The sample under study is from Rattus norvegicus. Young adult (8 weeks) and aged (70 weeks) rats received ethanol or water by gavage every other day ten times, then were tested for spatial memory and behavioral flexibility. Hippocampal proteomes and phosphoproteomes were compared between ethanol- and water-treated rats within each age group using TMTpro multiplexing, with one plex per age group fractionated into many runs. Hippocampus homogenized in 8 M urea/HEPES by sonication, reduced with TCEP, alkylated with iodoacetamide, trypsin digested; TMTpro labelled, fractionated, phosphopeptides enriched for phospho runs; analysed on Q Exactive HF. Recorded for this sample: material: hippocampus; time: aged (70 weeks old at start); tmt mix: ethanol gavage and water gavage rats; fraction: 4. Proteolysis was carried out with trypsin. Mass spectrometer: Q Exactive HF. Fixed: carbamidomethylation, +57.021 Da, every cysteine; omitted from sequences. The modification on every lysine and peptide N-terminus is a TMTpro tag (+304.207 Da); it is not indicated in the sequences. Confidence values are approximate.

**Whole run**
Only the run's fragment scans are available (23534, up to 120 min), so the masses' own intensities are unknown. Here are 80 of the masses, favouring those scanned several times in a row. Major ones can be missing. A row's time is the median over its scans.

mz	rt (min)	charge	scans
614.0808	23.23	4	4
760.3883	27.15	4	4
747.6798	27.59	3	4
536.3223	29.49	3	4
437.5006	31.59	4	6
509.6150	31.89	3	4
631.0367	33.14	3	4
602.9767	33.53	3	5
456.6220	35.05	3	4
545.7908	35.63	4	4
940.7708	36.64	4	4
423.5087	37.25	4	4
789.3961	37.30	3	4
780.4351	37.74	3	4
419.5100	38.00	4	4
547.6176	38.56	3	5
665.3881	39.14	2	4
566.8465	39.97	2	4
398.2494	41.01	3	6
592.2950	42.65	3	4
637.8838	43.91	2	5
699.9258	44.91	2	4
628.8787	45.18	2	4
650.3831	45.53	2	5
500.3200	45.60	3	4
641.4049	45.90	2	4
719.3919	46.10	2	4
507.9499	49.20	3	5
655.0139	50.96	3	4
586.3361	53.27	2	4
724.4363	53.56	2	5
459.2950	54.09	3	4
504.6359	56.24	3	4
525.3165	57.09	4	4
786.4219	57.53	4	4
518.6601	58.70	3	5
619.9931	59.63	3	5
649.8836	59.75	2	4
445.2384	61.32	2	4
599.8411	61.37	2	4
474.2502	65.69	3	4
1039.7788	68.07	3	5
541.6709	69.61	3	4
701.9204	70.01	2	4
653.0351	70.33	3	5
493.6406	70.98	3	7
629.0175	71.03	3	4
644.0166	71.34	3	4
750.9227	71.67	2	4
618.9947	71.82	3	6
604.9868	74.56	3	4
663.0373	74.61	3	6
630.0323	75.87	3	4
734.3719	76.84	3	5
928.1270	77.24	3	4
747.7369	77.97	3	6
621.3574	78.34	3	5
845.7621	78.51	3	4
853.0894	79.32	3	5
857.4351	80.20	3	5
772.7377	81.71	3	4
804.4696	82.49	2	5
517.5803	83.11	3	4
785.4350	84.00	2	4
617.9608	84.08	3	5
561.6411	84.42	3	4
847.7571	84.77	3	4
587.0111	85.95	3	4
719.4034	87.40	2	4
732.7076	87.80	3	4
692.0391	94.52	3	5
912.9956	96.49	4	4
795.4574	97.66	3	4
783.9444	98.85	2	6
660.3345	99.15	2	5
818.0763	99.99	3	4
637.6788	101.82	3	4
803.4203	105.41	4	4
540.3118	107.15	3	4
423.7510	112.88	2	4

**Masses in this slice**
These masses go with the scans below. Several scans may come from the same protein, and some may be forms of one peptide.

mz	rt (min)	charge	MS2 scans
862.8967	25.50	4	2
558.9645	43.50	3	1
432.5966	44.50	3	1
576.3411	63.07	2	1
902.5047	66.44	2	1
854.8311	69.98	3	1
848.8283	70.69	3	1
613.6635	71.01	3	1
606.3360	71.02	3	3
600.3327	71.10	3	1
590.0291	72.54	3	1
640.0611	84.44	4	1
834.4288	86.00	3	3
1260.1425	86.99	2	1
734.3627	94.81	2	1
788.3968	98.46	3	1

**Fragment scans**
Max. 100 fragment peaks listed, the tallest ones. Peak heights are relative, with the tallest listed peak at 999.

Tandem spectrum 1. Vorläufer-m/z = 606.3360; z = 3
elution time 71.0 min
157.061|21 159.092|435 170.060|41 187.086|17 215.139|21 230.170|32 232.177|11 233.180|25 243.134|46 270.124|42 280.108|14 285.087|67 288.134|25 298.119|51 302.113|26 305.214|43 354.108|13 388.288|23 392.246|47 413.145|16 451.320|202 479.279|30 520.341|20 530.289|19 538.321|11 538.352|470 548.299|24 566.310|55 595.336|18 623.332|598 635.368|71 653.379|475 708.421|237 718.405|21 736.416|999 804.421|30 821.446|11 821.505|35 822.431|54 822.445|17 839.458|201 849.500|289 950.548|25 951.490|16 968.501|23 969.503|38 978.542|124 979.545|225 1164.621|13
Proposed peptide: SSSGLLEWDSK
Probability correct: 99%
From: Heterogeneous nuclear ribonucleoprotein L (Hnrnpl, F1LQ48)
Interpreted peaks:
451.320  y1+ +K
538.352  y2+ +S
653.379  y3+ +D
839.458  y4+ +W
968.501  y5+ +E
392.246  b1+ +S
479.279  b2+ +S
566.310  b3+ +S
623.332  b4+ +G
736.416  b5+ +L
849.500  b6+ +L
978.542  b7+ +E
1164.621  b8+ +W
520.341  y2-H2O+
635.368  y3-H2O+
821.446  y4-H2O+
822.431  y4-NH3+
548.299  b3-H2O+
718.405  b5-H2O+
538.321  a3+
595.336  a4+
708.421  a5+
821.505  a6+
950.548  a7+
215.139  int LE-CO
243.134  int LE
302.113  int WD
159.092  imm(W)
305.214  cleaved tag

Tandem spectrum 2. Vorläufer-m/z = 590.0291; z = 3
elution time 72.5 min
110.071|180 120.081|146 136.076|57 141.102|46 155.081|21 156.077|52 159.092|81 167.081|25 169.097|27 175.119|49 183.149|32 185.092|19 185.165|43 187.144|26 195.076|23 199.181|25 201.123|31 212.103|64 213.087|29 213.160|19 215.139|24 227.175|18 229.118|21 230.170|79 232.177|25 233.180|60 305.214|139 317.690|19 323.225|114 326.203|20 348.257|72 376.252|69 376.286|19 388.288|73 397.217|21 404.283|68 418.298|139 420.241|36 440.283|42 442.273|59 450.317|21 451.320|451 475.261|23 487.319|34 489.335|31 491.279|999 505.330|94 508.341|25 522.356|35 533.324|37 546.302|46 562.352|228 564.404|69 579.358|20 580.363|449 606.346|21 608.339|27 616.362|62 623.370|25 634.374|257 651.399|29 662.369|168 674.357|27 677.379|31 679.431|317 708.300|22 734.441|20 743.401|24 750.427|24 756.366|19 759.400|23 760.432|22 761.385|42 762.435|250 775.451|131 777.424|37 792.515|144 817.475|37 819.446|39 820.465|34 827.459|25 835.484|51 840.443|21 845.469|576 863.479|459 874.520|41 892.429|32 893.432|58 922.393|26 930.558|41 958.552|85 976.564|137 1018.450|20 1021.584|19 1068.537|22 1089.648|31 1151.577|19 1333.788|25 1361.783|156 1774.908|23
Proposed peptide: LSEQTLLVEK
Probability correct: 99%
From: Ciliary rootlet coiled-coil, rootletin family member 2 (Crocc2, A0A8I6ABS7)
Interpreted peaks:
451.320  y1+ +K
580.363  y2+ +E
679.431  y3+ +V
792.515  y4+ +L
418.298  b1+ +L
505.330  b2+ +S
634.374  b3+ +E
762.435  b4+ +Q
863.479  b5+ +T
976.564  b6+ +L
1089.648  b7+ +L
562.352  y2-H2O+
623.370  y8-H2O++
487.319  b2-H2O+
616.362  b3-H2O+
845.469  b5-H2O+
958.552  b6-H2O+
734.441  a4+
835.484  a5+
185.165  int LV-CO
187.144  int TL-CO
199.181  int LL-CO
201.123  int VE-CO
213.160  int LV
215.139  int TL
227.175  int LL
229.118  int VE
305.214  cleaved tag

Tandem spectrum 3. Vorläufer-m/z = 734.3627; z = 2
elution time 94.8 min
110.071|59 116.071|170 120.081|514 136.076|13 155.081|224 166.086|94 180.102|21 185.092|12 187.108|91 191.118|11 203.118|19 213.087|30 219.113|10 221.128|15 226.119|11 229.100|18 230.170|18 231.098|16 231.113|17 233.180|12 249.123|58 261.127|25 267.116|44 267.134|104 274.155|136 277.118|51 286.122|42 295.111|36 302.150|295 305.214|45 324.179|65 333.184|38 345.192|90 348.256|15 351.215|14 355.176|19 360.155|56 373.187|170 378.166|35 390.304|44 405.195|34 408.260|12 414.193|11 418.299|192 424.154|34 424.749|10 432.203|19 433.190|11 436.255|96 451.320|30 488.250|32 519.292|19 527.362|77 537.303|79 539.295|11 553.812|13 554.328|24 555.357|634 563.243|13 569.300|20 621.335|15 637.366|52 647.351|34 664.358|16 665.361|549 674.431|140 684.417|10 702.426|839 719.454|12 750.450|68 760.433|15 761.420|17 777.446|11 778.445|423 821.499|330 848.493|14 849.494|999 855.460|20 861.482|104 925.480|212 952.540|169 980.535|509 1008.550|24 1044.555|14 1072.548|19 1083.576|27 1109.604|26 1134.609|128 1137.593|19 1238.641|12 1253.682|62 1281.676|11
Proposed peptide: MTQIM(ox)FETF
Probability correct: 99%
From: Actin, cytoplasmic 1 (Actb, P60711) (or a close relative)
Interpreted peaks:
166.086  y1+ +F
267.134  y2+ +T
436.255  b1+ +M
537.303  b2+ +T
665.361  b3+ +Q
778.445  b4+ +I
925.480  b5+ +M(ox)
1072.548  b6+ +F
249.123  y2-H2O+
378.166  y3-H2O+
519.292  b2-H2O+
647.351  b3-H2O+
760.433  b4-H2O+
761.420  b4-NH3+
861.482  b5-CH4SO+
1008.550  b6-CH4SO+
1137.593  b7-CH4SO+
1238.641  b8-CH4SO+
408.260  a1+
637.366  a3+
750.450  a4+
1044.555  a6+
424.154  int M(ox)FE
120.081  imm(F)
305.214  cleaved tag

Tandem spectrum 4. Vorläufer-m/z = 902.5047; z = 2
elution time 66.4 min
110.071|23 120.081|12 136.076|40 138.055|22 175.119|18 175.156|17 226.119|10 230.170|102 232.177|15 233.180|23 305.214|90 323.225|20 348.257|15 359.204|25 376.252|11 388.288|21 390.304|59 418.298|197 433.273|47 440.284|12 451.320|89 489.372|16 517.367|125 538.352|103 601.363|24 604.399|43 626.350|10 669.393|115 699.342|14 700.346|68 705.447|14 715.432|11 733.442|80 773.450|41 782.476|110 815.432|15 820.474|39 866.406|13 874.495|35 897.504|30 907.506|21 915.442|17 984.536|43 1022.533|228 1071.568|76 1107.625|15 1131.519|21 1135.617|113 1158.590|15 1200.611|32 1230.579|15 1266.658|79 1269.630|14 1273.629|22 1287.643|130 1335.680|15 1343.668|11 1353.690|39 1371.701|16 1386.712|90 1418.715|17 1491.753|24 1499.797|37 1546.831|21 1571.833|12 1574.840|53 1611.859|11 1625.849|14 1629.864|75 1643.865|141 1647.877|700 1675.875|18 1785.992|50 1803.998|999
Proposed peptide: LVSESSDIMSK
Probability correct: 99%
From: Keratin, type II cytoskeletal 8 (Krt8, Q10758) (or a close relative)
Interpreted peaks:
451.320  y1+ +K
538.352  y2+ +S
669.393  y3+ +M
782.476  y4+ +I
897.504  y5+ +D
984.536  y6+ +S
1071.568  y7+ +S
1200.611  y8+ +E
1287.643  y9+ +S
1386.712  y10+ +V
418.298  b1+ +L
517.367  b2+ +V
604.399  b3+ +S
733.442  b4+ +E
820.474  b5+ +S
907.506  b6+ +S
1022.533  b7+ +D
1135.617  b8+ +I
1266.658  b9+ +M
1353.690  b10+ +S
1269.630  y9-H2O+
715.432  b4-H2O+
1335.680  b10-H2O+
390.304  a1+
489.372  a2+
705.447  a4+
1107.625  a8+
1803.998  precursor+
305.214  cleaved tag

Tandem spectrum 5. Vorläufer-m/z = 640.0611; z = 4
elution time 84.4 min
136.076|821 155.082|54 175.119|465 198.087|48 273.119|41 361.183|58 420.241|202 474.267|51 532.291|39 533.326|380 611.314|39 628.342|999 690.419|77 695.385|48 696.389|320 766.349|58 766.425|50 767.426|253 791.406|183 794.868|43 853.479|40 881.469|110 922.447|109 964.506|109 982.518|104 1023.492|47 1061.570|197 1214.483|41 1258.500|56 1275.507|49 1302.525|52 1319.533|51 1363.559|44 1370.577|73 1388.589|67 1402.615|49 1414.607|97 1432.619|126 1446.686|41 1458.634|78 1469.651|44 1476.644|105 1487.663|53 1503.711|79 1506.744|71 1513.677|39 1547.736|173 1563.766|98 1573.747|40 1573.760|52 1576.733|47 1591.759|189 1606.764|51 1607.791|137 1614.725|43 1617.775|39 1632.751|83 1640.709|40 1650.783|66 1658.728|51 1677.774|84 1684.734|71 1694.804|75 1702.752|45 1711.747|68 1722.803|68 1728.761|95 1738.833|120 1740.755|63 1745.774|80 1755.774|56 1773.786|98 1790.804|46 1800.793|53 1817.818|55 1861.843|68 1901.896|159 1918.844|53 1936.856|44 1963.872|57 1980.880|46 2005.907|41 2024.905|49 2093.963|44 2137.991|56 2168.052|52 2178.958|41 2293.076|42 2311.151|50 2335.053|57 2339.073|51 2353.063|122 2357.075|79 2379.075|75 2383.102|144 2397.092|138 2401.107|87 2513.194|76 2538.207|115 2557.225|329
Proposed peptide: no peptide assigned

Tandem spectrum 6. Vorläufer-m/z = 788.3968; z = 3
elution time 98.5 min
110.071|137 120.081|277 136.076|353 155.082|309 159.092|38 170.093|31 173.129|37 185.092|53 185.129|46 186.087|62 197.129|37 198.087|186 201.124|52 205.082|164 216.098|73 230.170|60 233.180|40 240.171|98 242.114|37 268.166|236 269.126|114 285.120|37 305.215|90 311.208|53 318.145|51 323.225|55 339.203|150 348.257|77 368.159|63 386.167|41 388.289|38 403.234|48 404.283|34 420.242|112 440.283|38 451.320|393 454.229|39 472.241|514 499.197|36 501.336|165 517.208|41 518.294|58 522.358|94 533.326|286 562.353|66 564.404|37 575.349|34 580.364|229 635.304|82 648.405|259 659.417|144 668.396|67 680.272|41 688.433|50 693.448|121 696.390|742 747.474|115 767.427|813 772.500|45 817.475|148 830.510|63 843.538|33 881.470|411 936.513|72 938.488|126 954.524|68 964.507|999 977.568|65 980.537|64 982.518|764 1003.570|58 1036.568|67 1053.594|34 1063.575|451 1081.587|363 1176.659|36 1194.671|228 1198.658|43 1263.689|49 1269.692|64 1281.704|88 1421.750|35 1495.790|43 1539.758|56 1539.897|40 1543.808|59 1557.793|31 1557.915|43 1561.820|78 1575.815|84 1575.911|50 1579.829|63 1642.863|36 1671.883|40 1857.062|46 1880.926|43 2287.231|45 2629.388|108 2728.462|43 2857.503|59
Proposed peptide: DLYANTVLSGGTTMYPGIAD
Probability correct: 99%
From: Actin, cytoplasmic 1 (Actb, P60711) (or a close relative)
Interpreted peaks:
205.082  y2+ +AD
472.241  y5+ +PGI
635.304  y6+ +Y
420.242  b1+ +D
533.326  b2+ +L
696.390  b3+ +Y
767.427  b4+ +A
881.470  b5+ +N
982.518  b6+ +T
1081.587  b7+ +V
1194.671  b8+ +L
1281.704  b9+ +S
454.229  y5-H2O+
964.507  b6-H2O+
1063.575  b7-H2O+
1176.659  b8-H2O+
1263.689  b9-H2O+
1579.829  b13-H2O+
668.396  a3+
954.524  a6+
1053.594  a7+
155.082  int PG
173.129  int TV-CO
185.129  int IA
186.087  int AN
198.087  int NT-H2O
201.124  int TV
216.098  int NT
268.166  int PGI
318.145  int YPG
339.203  int PGIA
136.076  imm(Y)
305.215  cleaved tag

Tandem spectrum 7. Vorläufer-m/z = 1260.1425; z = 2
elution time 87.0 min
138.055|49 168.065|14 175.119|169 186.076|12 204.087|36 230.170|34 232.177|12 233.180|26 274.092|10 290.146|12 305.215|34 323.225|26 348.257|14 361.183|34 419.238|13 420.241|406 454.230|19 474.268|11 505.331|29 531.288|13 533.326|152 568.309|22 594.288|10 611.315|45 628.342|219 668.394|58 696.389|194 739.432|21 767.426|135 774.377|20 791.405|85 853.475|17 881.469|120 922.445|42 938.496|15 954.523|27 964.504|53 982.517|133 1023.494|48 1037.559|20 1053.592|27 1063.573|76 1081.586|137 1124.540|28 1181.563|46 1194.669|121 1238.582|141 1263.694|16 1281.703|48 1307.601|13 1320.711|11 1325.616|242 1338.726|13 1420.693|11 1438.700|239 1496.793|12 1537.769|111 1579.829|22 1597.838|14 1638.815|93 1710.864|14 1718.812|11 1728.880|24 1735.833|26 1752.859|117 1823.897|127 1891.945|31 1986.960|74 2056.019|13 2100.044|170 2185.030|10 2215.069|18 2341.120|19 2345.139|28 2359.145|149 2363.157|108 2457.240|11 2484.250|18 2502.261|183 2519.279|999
Against scan 6, this peptide measures about 156.10 Da heavier. The peaks in common include scan 6's b2+, b3+, b4+, b5+, b6+, b7+, b8+ and b9+. Moved by the same mass: that scan's y2+ to 361.183 (y3+ here), y5+ to 628.342 (y6+ here), y6+ to 791.405 (y7+ here).
Proposed peptide: DLYANTVLSGGTTMYPGIADR
Probability correct: 99%
From: Actin, cytoplasmic 1 (Actb, P60711) (or a close relative)
Interpreted peaks:
175.119  y1+ +R
290.146  y2+ +D
361.183  y3+ +A
474.268  y4+ +I
531.288  y5+ +G
628.342  y6+ +P
791.405  y7+ +Y
922.445  y8+ +M
1023.494  y9+ +T
1124.540  y10+ +T
1181.563  y11+ +G
1238.582  y12+ +G
1325.616  y13+ +S
1438.700  y14+ +L
1537.769  y15+ +V
1638.815  y16+ +T
1752.859  y17+ +N
1823.897  y18+ +A
1986.960  y19+ +Y
2100.044  y20+ +L
420.241  b1+ +D
533.326  b2+ +L
696.389  b3+ +Y
767.426  b4+ +A
881.469  b5+ +N
982.517  b6+ +T
1081.586  b7+ +V
1194.669  b8+ +L
1281.703  b9+ +S
1338.726  b10+ +G
1496.793  b12+ +GT
1597.838  b13+ +T
1728.880  b14+ +M
1891.945  b15+ +Y
611.315  y6-NH3+
774.377  y7-NH3+
1307.601  y13-H2O+
1420.693  y14-H2O+
1735.833  y17-NH3+
964.504  b6-H2O+
1063.573  b7-H2O+
1263.694  b9-H2O+
1320.711  b10-H2O+
1579.829  b13-H2O+
1710.864  b14-H2O+
505.331  a2+
668.394  a3+
739.432  a4+
853.475  a5+
954.523  a6+
1053.592  a7+
2519.279  precursor+
454.230  int PGIAD
305.215  cleaved tag

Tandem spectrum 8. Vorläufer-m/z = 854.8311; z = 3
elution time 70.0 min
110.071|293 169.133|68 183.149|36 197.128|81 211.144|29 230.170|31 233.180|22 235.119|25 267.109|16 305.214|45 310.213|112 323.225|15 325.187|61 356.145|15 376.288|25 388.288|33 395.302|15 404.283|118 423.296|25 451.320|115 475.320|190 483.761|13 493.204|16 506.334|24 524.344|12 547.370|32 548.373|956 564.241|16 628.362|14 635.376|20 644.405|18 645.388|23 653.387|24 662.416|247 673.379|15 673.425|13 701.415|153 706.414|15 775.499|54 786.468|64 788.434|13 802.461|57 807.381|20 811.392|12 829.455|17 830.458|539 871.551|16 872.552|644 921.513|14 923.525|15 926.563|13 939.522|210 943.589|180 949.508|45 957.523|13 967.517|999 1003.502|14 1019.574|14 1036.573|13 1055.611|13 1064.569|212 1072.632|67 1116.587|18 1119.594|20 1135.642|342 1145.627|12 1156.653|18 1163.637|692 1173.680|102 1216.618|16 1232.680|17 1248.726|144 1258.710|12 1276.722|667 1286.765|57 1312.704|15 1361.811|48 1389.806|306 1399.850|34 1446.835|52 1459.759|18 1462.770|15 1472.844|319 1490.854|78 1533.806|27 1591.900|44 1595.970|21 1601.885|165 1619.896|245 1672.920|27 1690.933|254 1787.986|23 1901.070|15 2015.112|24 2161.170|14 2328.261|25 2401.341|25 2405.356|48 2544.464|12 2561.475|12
Proposed peptide: VAPEEHPVLLTEAPLNPK
Probability correct: 99%
From: Actin, cytoplasmic 1 (Actb, P60711) (or a close relative)
Interpreted peaks:
451.320  y1+ +K
548.373  y2+ +P
662.416  y3+ +N
775.499  y4+ +L
872.552  y5+ +P
943.589  y6+ +A
1072.632  y7+ +E
1173.680  y8+ +T
1286.765  y9+ +L
1399.850  y10+ +L
1595.970  y12+ +PV
404.283  b1+ +V
475.320  b2+ +A
701.415  b4+ +PE
830.458  b5+ +E
967.517  b6+ +H
1064.569  b7+ +P
1163.637  b8+ +V
1276.722  b9+ +L
1389.806  b10+ +L
1490.854  b11+ +T
1619.896  b12+ +E
1690.933  b13+ +A
1787.986  b14+ +P
1901.070  b15+ +L
2015.112  b16+ +N
644.405  y3-H2O+
645.388  y3-NH3+
926.563  y6-NH3+
1055.611  y7-NH3+
1156.653  y8-NH3+
635.376  y9-NH3++
949.508  b6-H2O+
1145.627  b8-H2O+
1258.710  b9-H2O+
1472.844  b11-H2O+
1601.885  b12-H2O+
1672.920  b13-H2O+
376.288  a1+
673.425  a4+
802.461  a5+
939.522  a6+
1036.573  a7+
1135.642  a8+
1248.726  a9+
1361.811  a10+
1591.900  a12+
169.133  int PV-CO
183.149  int PL-CO
197.128  int PV
211.144  int PL
235.119  int HP
267.109  int EH
310.213  int PVL
325.187  int PLN
356.145  int PEE
423.296  int PVLL
493.204  int PEEH
524.344  int PVLLT
653.387  int PVLLTE
110.071  imm(H)
305.214  cleaved tag

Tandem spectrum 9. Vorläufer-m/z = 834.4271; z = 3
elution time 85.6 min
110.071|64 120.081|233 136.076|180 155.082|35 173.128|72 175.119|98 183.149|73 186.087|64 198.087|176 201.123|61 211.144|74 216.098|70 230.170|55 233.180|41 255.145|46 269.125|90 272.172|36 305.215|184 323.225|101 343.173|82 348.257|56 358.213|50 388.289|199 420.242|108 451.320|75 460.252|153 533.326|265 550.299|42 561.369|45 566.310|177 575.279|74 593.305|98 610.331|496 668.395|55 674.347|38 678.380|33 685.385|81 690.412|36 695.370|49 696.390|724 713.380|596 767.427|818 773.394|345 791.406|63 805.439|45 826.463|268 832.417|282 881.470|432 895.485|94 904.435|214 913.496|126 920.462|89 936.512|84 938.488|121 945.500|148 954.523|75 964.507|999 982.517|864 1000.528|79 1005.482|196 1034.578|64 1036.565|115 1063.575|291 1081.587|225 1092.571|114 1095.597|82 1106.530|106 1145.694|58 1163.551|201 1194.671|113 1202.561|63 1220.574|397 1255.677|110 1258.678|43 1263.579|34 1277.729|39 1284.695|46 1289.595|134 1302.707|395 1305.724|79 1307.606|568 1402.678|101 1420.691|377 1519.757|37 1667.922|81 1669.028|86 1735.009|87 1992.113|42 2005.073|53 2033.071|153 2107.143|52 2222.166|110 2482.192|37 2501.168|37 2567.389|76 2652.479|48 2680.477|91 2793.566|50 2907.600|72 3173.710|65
Relative to scan 7, this peptide measures about 18.01 Da lighter. Shared peaks include that scan's b2+, b3+, b4+, b5+, b6+, b7+, b8+ and y1+. Shifted by that mass: that scan's y3+ to 343.173, y6+ to 610.331, y7+ to 773.394, y8+ to 904.435, y9+ to 1005.482.
Proposed peptide: DLYANTVLSGGTTMYPGIAD(-h2o)R
Probability correct: 85%
From: Actin, cytoplasmic 1 (Actb, P60711) (or a close relative)
Interpreted peaks:
175.119  y1+ +R
343.173  y3+ +AD(-h2o)
610.331  y6+ +PGI
773.394  y7+ +Y
904.435  y8+ +M
1005.482  y9+ +T
1106.530  y10+ +T
1163.551  y11+ +G
1220.574  y12+ +G
1307.606  y13+ +S
1420.691  y14+ +L
1519.757  y15+ +V
420.242  b1+ +D
533.326  b2+ +L
696.390  b3+ +Y
767.427  b4+ +A
881.470  b5+ +N
982.517  b6+ +T
1081.587  b7+ +V
1194.671  b8+ +L
593.305  y6-NH3+
1202.561  y12-H2O+
1289.595  y13-H2O+
1402.678  y14-H2O+
678.380  b3-H2O+
964.507  b6-H2O+
1063.575  b7-H2O+
668.395  a3+
954.523  a6+
155.082  int PG
173.128  int TV-CO
186.087  int AN
198.087  int NT-H2O
201.123  int TV
216.098  int NT
136.076  imm(Y)
305.215  cleaved tag

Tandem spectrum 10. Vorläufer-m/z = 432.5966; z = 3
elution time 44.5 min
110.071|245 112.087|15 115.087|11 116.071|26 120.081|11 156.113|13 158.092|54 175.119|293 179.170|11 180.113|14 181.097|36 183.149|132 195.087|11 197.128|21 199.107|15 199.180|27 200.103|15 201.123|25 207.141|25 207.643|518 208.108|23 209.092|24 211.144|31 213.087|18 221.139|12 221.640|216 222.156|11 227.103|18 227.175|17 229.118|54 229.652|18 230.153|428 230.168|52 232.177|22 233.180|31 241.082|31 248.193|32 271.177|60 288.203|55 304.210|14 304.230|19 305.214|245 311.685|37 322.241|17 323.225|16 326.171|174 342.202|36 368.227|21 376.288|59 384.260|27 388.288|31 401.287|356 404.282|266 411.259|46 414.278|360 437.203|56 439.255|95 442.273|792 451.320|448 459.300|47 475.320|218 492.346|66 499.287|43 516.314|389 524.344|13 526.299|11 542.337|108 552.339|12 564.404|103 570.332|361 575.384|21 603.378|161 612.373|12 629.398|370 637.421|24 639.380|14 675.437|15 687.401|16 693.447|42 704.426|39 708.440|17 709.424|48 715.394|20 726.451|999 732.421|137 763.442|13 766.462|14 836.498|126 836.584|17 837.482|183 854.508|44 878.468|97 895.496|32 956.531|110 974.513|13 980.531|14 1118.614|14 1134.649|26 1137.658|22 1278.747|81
Proposed peptide: HQPLDLIR
Probability correct: 99%
From: Anoctamin (Ano3, F1M0A0)
Interpreted peaks:
175.119  y1+ +R
288.203  y2+ +I
401.287  y3+ +L
516.314  y4+ +D
629.398  y5+ +L
726.451  y6+ +P
854.508  y7+ +Q
442.273  b1+ +H
221.640  b1++
570.332  b2+ +Q
895.496  b5+ +PLD
158.092  y1-NH3+
271.177  y2-NH3+
384.260  y3-NH3+
499.287  y4-NH3+
612.373  y5-NH3+
708.440  y6-H2O+
709.424  y6-NH3+
836.498  y7-H2O+
837.482  y7-NH3+
763.442  b4-NH3+
878.468  b5-NH3+
414.278  a1+
542.337  a2+
183.149  int PL-CO
199.180  int LI-CO
201.123  int LD-CO
211.144  int PL
227.175  int LI
229.118  int LD
326.171  int PLD
342.202  int LDL
439.255  int PLDL
552.339  int PLDLI
110.071  imm(H)
112.087  imm(R-NH3)
305.214  cleaved tag

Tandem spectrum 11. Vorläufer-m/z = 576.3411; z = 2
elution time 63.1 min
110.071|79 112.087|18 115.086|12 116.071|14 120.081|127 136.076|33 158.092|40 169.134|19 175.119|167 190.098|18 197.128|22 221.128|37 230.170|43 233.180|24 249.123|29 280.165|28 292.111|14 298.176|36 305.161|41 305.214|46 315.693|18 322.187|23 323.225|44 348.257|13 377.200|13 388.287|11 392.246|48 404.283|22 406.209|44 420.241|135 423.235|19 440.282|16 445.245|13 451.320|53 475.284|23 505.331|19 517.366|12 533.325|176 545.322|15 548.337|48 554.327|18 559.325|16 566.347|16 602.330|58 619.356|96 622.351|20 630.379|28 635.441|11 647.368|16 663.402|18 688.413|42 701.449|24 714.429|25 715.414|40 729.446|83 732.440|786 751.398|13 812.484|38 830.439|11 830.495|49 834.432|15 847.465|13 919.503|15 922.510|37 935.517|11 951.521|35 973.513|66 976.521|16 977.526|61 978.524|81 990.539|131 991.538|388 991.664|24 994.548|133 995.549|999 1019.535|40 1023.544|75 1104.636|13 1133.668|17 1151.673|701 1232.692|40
Proposed peptide: DLPVTFR
Probability correct: 99%
From: Angiotensin-converting enzyme (Ace, P47820)
Interpreted peaks:
175.119  y1+ +R
322.187  y2+ +F
423.235  y3+ +T
619.356  y5+ +PV
732.440  y6+ +L
420.241  b1+ +D
533.325  b2+ +L
630.379  b3+ +P
729.446  b4+ +V
830.495  b5+ +T
158.092  y1-NH3+
305.161  y2-NH3+
406.209  y3-NH3+
602.330  y5-NH3+
714.429  y6-H2O+
715.414  y6-NH3+
812.484  b5-H2O+
392.246  a1+
505.331  a2+
701.449  a4+
1151.673  precursor+
280.165  int PVT-H2O
298.176  int PVT
445.245  int PVTF
112.087  imm(R-NH3)
120.081  imm(F)
305.214  cleaved tag

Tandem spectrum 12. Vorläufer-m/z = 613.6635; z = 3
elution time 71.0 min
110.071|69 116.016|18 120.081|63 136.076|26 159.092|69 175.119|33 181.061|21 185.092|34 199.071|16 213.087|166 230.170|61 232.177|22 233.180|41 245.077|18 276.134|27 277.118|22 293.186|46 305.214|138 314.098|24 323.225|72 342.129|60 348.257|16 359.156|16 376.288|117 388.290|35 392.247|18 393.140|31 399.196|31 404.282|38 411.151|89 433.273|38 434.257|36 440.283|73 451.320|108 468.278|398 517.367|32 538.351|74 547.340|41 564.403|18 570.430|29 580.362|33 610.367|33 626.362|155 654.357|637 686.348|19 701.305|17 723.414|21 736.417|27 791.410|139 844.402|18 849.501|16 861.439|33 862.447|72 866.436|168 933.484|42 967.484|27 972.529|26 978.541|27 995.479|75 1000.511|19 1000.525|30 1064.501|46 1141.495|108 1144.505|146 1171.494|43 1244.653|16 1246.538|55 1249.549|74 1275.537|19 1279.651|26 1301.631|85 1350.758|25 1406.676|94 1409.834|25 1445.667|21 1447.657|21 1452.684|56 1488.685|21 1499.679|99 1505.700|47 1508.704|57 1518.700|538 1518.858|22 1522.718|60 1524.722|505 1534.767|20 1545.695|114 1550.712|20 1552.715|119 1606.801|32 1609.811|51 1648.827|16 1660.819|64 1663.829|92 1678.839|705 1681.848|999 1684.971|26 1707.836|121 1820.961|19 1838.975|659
Proposed peptide: SSSGLLEWDSK with a sodium ion in place of a proton (+21.982 Da); the site is not settled
Probability correct: 25%
From: Heterogeneous nuclear ribonucleoprotein L (Hnrnpl, F1LQ48), if the peptide is right
Interpreted peaks:
451.320  y1+ +K
538.351  y2+ +S
861.439  y4+ +WD(na)
392.247  b1+ +S
736.417  b5+
849.501  b6+ +L
978.541  b7+ +E
1301.631  b9+ +WD(na)
1838.975  precursor+
159.092  imm(W)
305.214  cleaved tag

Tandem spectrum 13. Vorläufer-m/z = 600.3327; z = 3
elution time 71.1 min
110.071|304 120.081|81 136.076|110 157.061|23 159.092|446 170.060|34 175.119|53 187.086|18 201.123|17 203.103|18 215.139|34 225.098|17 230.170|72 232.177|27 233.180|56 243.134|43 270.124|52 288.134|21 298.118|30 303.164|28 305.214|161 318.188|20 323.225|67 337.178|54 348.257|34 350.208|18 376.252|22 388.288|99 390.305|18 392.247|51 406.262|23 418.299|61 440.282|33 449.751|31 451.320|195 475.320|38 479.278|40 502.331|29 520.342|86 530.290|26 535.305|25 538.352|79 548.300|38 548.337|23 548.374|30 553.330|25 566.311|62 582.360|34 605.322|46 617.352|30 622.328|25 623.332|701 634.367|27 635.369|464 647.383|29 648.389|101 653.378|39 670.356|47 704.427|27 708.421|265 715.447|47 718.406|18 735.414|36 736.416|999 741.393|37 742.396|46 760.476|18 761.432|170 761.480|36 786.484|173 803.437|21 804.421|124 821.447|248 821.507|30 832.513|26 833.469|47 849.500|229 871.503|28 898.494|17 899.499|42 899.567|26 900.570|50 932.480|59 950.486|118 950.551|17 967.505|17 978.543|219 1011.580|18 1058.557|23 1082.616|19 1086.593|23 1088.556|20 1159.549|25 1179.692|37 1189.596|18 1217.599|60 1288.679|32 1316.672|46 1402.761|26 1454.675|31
Proposed peptide: none found

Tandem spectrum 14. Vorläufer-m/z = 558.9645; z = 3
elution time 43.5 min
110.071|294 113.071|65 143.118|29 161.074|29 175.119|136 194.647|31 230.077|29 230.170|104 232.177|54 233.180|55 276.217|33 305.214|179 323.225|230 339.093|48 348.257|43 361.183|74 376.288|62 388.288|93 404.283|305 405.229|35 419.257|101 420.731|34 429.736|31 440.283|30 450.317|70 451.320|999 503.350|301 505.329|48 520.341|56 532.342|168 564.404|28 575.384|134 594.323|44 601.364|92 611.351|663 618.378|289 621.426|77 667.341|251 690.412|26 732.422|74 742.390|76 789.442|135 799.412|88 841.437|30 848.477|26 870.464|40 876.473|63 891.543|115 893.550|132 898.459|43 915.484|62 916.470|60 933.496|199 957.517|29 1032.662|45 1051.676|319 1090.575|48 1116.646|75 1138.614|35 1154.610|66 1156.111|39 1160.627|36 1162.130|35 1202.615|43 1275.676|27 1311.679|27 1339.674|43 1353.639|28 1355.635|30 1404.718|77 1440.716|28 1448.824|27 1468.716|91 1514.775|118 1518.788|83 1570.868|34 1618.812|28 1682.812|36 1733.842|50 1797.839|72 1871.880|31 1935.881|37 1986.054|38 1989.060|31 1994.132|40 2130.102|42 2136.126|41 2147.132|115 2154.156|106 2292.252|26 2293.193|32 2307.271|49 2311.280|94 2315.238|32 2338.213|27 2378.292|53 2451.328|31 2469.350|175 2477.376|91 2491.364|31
Proposed peptide: VVDNGSGMCK
Probability correct: 99%
From: Actin, cytoplasmic 1 (Actb, P60711)
Interpreted peaks:
451.320  y1+ +K
611.351  y2+ +C
742.390  y3+ +M
799.412  y4+ +G
404.283  b1+ +V
503.350  b2+ +V
618.378  b3+ +D
732.422  b4+ +N
789.442  b5+ +G
876.473  b6+ +S
933.496  b7+ +G
594.323  y2-NH3+
915.484  b7-H2O+
916.470  b7-NH3+
376.288  a1+
848.477  a6+
305.214  cleaved tag

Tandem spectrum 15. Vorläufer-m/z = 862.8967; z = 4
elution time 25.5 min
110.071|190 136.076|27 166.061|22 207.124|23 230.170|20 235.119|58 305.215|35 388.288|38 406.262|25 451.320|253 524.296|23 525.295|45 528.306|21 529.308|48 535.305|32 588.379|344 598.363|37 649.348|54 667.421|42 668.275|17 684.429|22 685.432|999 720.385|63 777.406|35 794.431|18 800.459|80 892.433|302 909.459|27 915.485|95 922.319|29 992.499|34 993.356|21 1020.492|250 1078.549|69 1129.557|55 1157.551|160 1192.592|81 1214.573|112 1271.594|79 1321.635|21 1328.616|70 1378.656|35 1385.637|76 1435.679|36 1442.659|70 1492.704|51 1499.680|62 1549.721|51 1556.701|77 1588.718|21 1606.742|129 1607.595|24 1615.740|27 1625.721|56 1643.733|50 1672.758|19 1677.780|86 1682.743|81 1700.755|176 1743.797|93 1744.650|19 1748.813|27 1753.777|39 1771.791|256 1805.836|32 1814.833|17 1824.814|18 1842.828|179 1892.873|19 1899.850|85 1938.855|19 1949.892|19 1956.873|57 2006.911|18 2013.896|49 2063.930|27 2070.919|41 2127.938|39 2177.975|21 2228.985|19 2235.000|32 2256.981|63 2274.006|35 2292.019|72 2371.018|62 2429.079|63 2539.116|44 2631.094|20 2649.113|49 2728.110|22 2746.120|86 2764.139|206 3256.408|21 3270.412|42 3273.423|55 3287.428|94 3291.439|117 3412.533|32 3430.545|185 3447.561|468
Proposed peptide: TENAGDQHGGGGGGGSGAAGGGGGENYDDPHK
Probability correct: 99%
From: Heterogeneous nuclear ribonucleoprotein L (Hnrnpl, F1LQ48)
Interpreted peaks:
451.320  y1+ +K
588.379  y2+ +H
685.432  y3+ +P
800.459  y4+ +D
915.485  y5+ +D
1078.549  y6+ +Y
1192.592  y7+ +N
1321.635  y8+ +E
1378.656  y9+ +G
1435.679  y10+ +G
1492.704  y11+ +G
1549.721  y12+ +G
1606.742  y13+ +G
1677.780  y14+ +A
1748.813  y15+ +A
1805.836  y16+ +G
1892.873  y17+ +S
1949.892  y18+ +G
2006.911  y19+ +G
2063.930  y20+ +G
2177.975  y22+ +GG
2235.000  y23+ +G
2292.019  y24+ +G
2429.079  y25+ +H
406.262  b1+ +T
535.305  b2+ +E
649.348  b3+ +N
720.385  b4+ +A
777.406  b5+ +G
892.433  b6+ +D
1020.492  b7+ +Q
1157.551  b8+ +H
1214.573  b9+ +G
1271.594  b10+ +G
1328.616  b11+ +G
1385.637  b12+ +G
1442.659  b13+ +G
1499.680  b14+ +G
1556.701  b15+ +G
1643.733  b16+ +S
1700.755  b17+ +G
1771.791  b18+ +A
1842.828  b19+ +A
1899.850  b20+ +G
1956.873  b21+ +G
2013.896  b22+ +G
2070.919  b23+ +G
2127.938  b24+ +G
2256.981  b25+ +E
2371.018  b26+ +N
2649.113  b28+ +YD
2764.139  b29+ +D
667.421  y3-H2O+
1588.718  y13-H2O+
2274.006  y24-H2O+
2539.116  y26-H2O+
1625.721  b16-H2O+
1682.743  b17-H2O+
1753.777  b18-H2O+
1824.814  b19-H2O+
1938.855  b21-H2O+
2631.094  b28-H2O+
2746.120  b29-H2O+
992.499  a7+
1129.557  a8+
1615.740  a16+
1672.758  a17+
1743.797  a18+
1814.833  a19+
2228.985  a25+
207.124  int PH-CO
235.119  int PH
110.071  imm(H)
136.076  imm(Y)
305.215  cleaved tag

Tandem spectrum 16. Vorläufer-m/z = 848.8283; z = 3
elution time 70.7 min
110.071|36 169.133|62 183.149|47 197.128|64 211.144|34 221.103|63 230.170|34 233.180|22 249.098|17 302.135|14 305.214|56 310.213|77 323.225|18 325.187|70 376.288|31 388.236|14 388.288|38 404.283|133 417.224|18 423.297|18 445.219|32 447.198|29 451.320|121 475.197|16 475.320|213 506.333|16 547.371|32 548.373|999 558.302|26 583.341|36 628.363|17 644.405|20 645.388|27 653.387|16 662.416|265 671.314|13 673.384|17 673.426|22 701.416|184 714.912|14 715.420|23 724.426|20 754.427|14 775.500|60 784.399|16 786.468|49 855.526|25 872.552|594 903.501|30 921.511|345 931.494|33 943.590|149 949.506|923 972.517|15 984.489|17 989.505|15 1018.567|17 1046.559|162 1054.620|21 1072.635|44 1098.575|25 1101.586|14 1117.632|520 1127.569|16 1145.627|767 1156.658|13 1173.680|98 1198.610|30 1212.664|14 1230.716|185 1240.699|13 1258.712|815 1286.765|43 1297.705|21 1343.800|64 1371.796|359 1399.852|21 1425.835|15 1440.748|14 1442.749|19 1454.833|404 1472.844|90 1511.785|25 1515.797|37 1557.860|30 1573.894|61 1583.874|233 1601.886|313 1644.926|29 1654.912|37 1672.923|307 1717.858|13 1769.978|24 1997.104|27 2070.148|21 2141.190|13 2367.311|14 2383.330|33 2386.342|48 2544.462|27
Relative to scan 8, the neutral mass is about 18.01 Da lighter. Recurring here: that scan's y3+, y4+, y5+, y6+, y7+, y8+, y9+ and y10+. Moved by the same mass: that scan's b6+ to 949.506, b7+ to 1046.559, b8+ to 1145.627, b9+ to 1258.712, b10+ to 1371.796.
Proposed peptide: VAPEE(-h2o)HPVLLTEAPLNPK
Probability correct: 85%
From: Actin, cytoplasmic 1 (Actb, P60711) (or a close relative)
Interpreted peaks:
451.320  y1+ +K
548.373  y2+ +P
662.416  y3+ +N
775.500  y4+ +L
872.552  y5+ +P
943.590  y6+ +A
1072.635  y7+ +E
1173.680  y8+ +T
1286.765  y9+ +L
1399.852  y10+ +L
2070.148  y16+
2141.190  y17+ +A
404.283  b1+ +V
475.320  b2+ +A
701.416  b4+ +PE
949.506  b6+ +E(-h2o)H
1046.559  b7+ +P
1145.627  b8+ +V
1258.712  b9+ +L
1371.796  b10+ +L
1472.844  b11+ +T
1601.886  b12+ +E
1672.923  b13+ +A
1769.978  b14+ +P
1997.104  b16+ +LN
644.405  y3-H2O+
645.388  y3-NH3+
855.526  y5-NH3+
1054.620  y7-H2O+
1156.658  y8-NH3+
931.494  b6-H2O+
1240.699  b9-H2O+
1454.833  b11-H2O+
1583.874  b12-H2O+
1654.912  b13-H2O+
376.288  a1+
921.511  a6+
1018.567  a7+
1117.632  a8+
1230.716  a9+
1343.800  a10+
1573.894  a12+
1644.926  a13+
2544.462  precursor+
169.133  int PV-CO
183.149  int PL-CO
197.128  int PV
211.144  int PL
221.103  int E(-h2o)H-CO
249.098  int E(-h2o)H
302.135  int TEA
310.213  int PVL
325.187  int PLN
423.297  int PVLL
445.219  int E(-h2o)HPV
475.197  int PEE(-h2o)H
653.387  int PVLLTE
671.314  int PEE(-h2o)HPV
110.071  imm(H)
305.214  cleaved tag

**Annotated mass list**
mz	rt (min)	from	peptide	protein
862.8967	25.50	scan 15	TENAGDQHGGGGGGGSGAAGGGGGENYDDPHK	Hnrnpl
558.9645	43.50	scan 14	VVDNGSGMCK	Actb
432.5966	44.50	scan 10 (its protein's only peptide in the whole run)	HQPLDLIR	Ano3 (rests on one peptide)
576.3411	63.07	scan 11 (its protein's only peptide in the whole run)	DLPVTFR	Ace (rests on one peptide)
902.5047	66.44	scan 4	LVSESSDIMSK	Krt8 (or a close relative)
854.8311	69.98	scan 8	VAPEEHPVLLTEAPLNPK	Actb (or a close relative)
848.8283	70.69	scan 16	VAPEE(-h2o)HPVLLTEAPLNPK	Actb (or a close relative)
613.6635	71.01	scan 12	SSSGLLEWDSK, carrying a sodium ion in place of a proton (+21.982 Da) at an undetermined site (only a guess)	Hnrnpl, if the peptide is right
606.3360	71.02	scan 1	SSSGLLEWDSK	Hnrnpl
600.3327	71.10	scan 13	not assigned	-
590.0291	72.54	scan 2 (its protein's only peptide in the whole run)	LSEQTLLVEK	Crocc2 (rests on one peptide)
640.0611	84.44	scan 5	not assigned	-
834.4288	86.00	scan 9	DLYANTVLSGGTTMYPGIAD(-h2o)R	Actb (or a close relative)
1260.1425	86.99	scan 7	DLYANTVLSGGTTMYPGIADR	Actb (or a close relative)
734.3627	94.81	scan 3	MTQIM(ox)FETF	Actb (or a close relative)
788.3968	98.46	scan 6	DLYANTVLSGGTTMYPGIAD	Actb (or a close relative)

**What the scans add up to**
- Scans 1 and 15: 2 peptides of Heterogeneous nuclear ribonucleoprotein L (Hnrnpl, F1LQ48). These scans cover residues 63-94 and 576-586 of its 623 residues. Scan 12 may belong here too.
- Scans 3, 6, 7, 8, 9, 14 and 16: 5 peptides of Actin, cytoplasmic 1 (Actb, P60711). These scans cover residues 9-18, 96-113, 119-127 and 292-312 of its 375 residues. 4 of the peptides could also come from a close relative.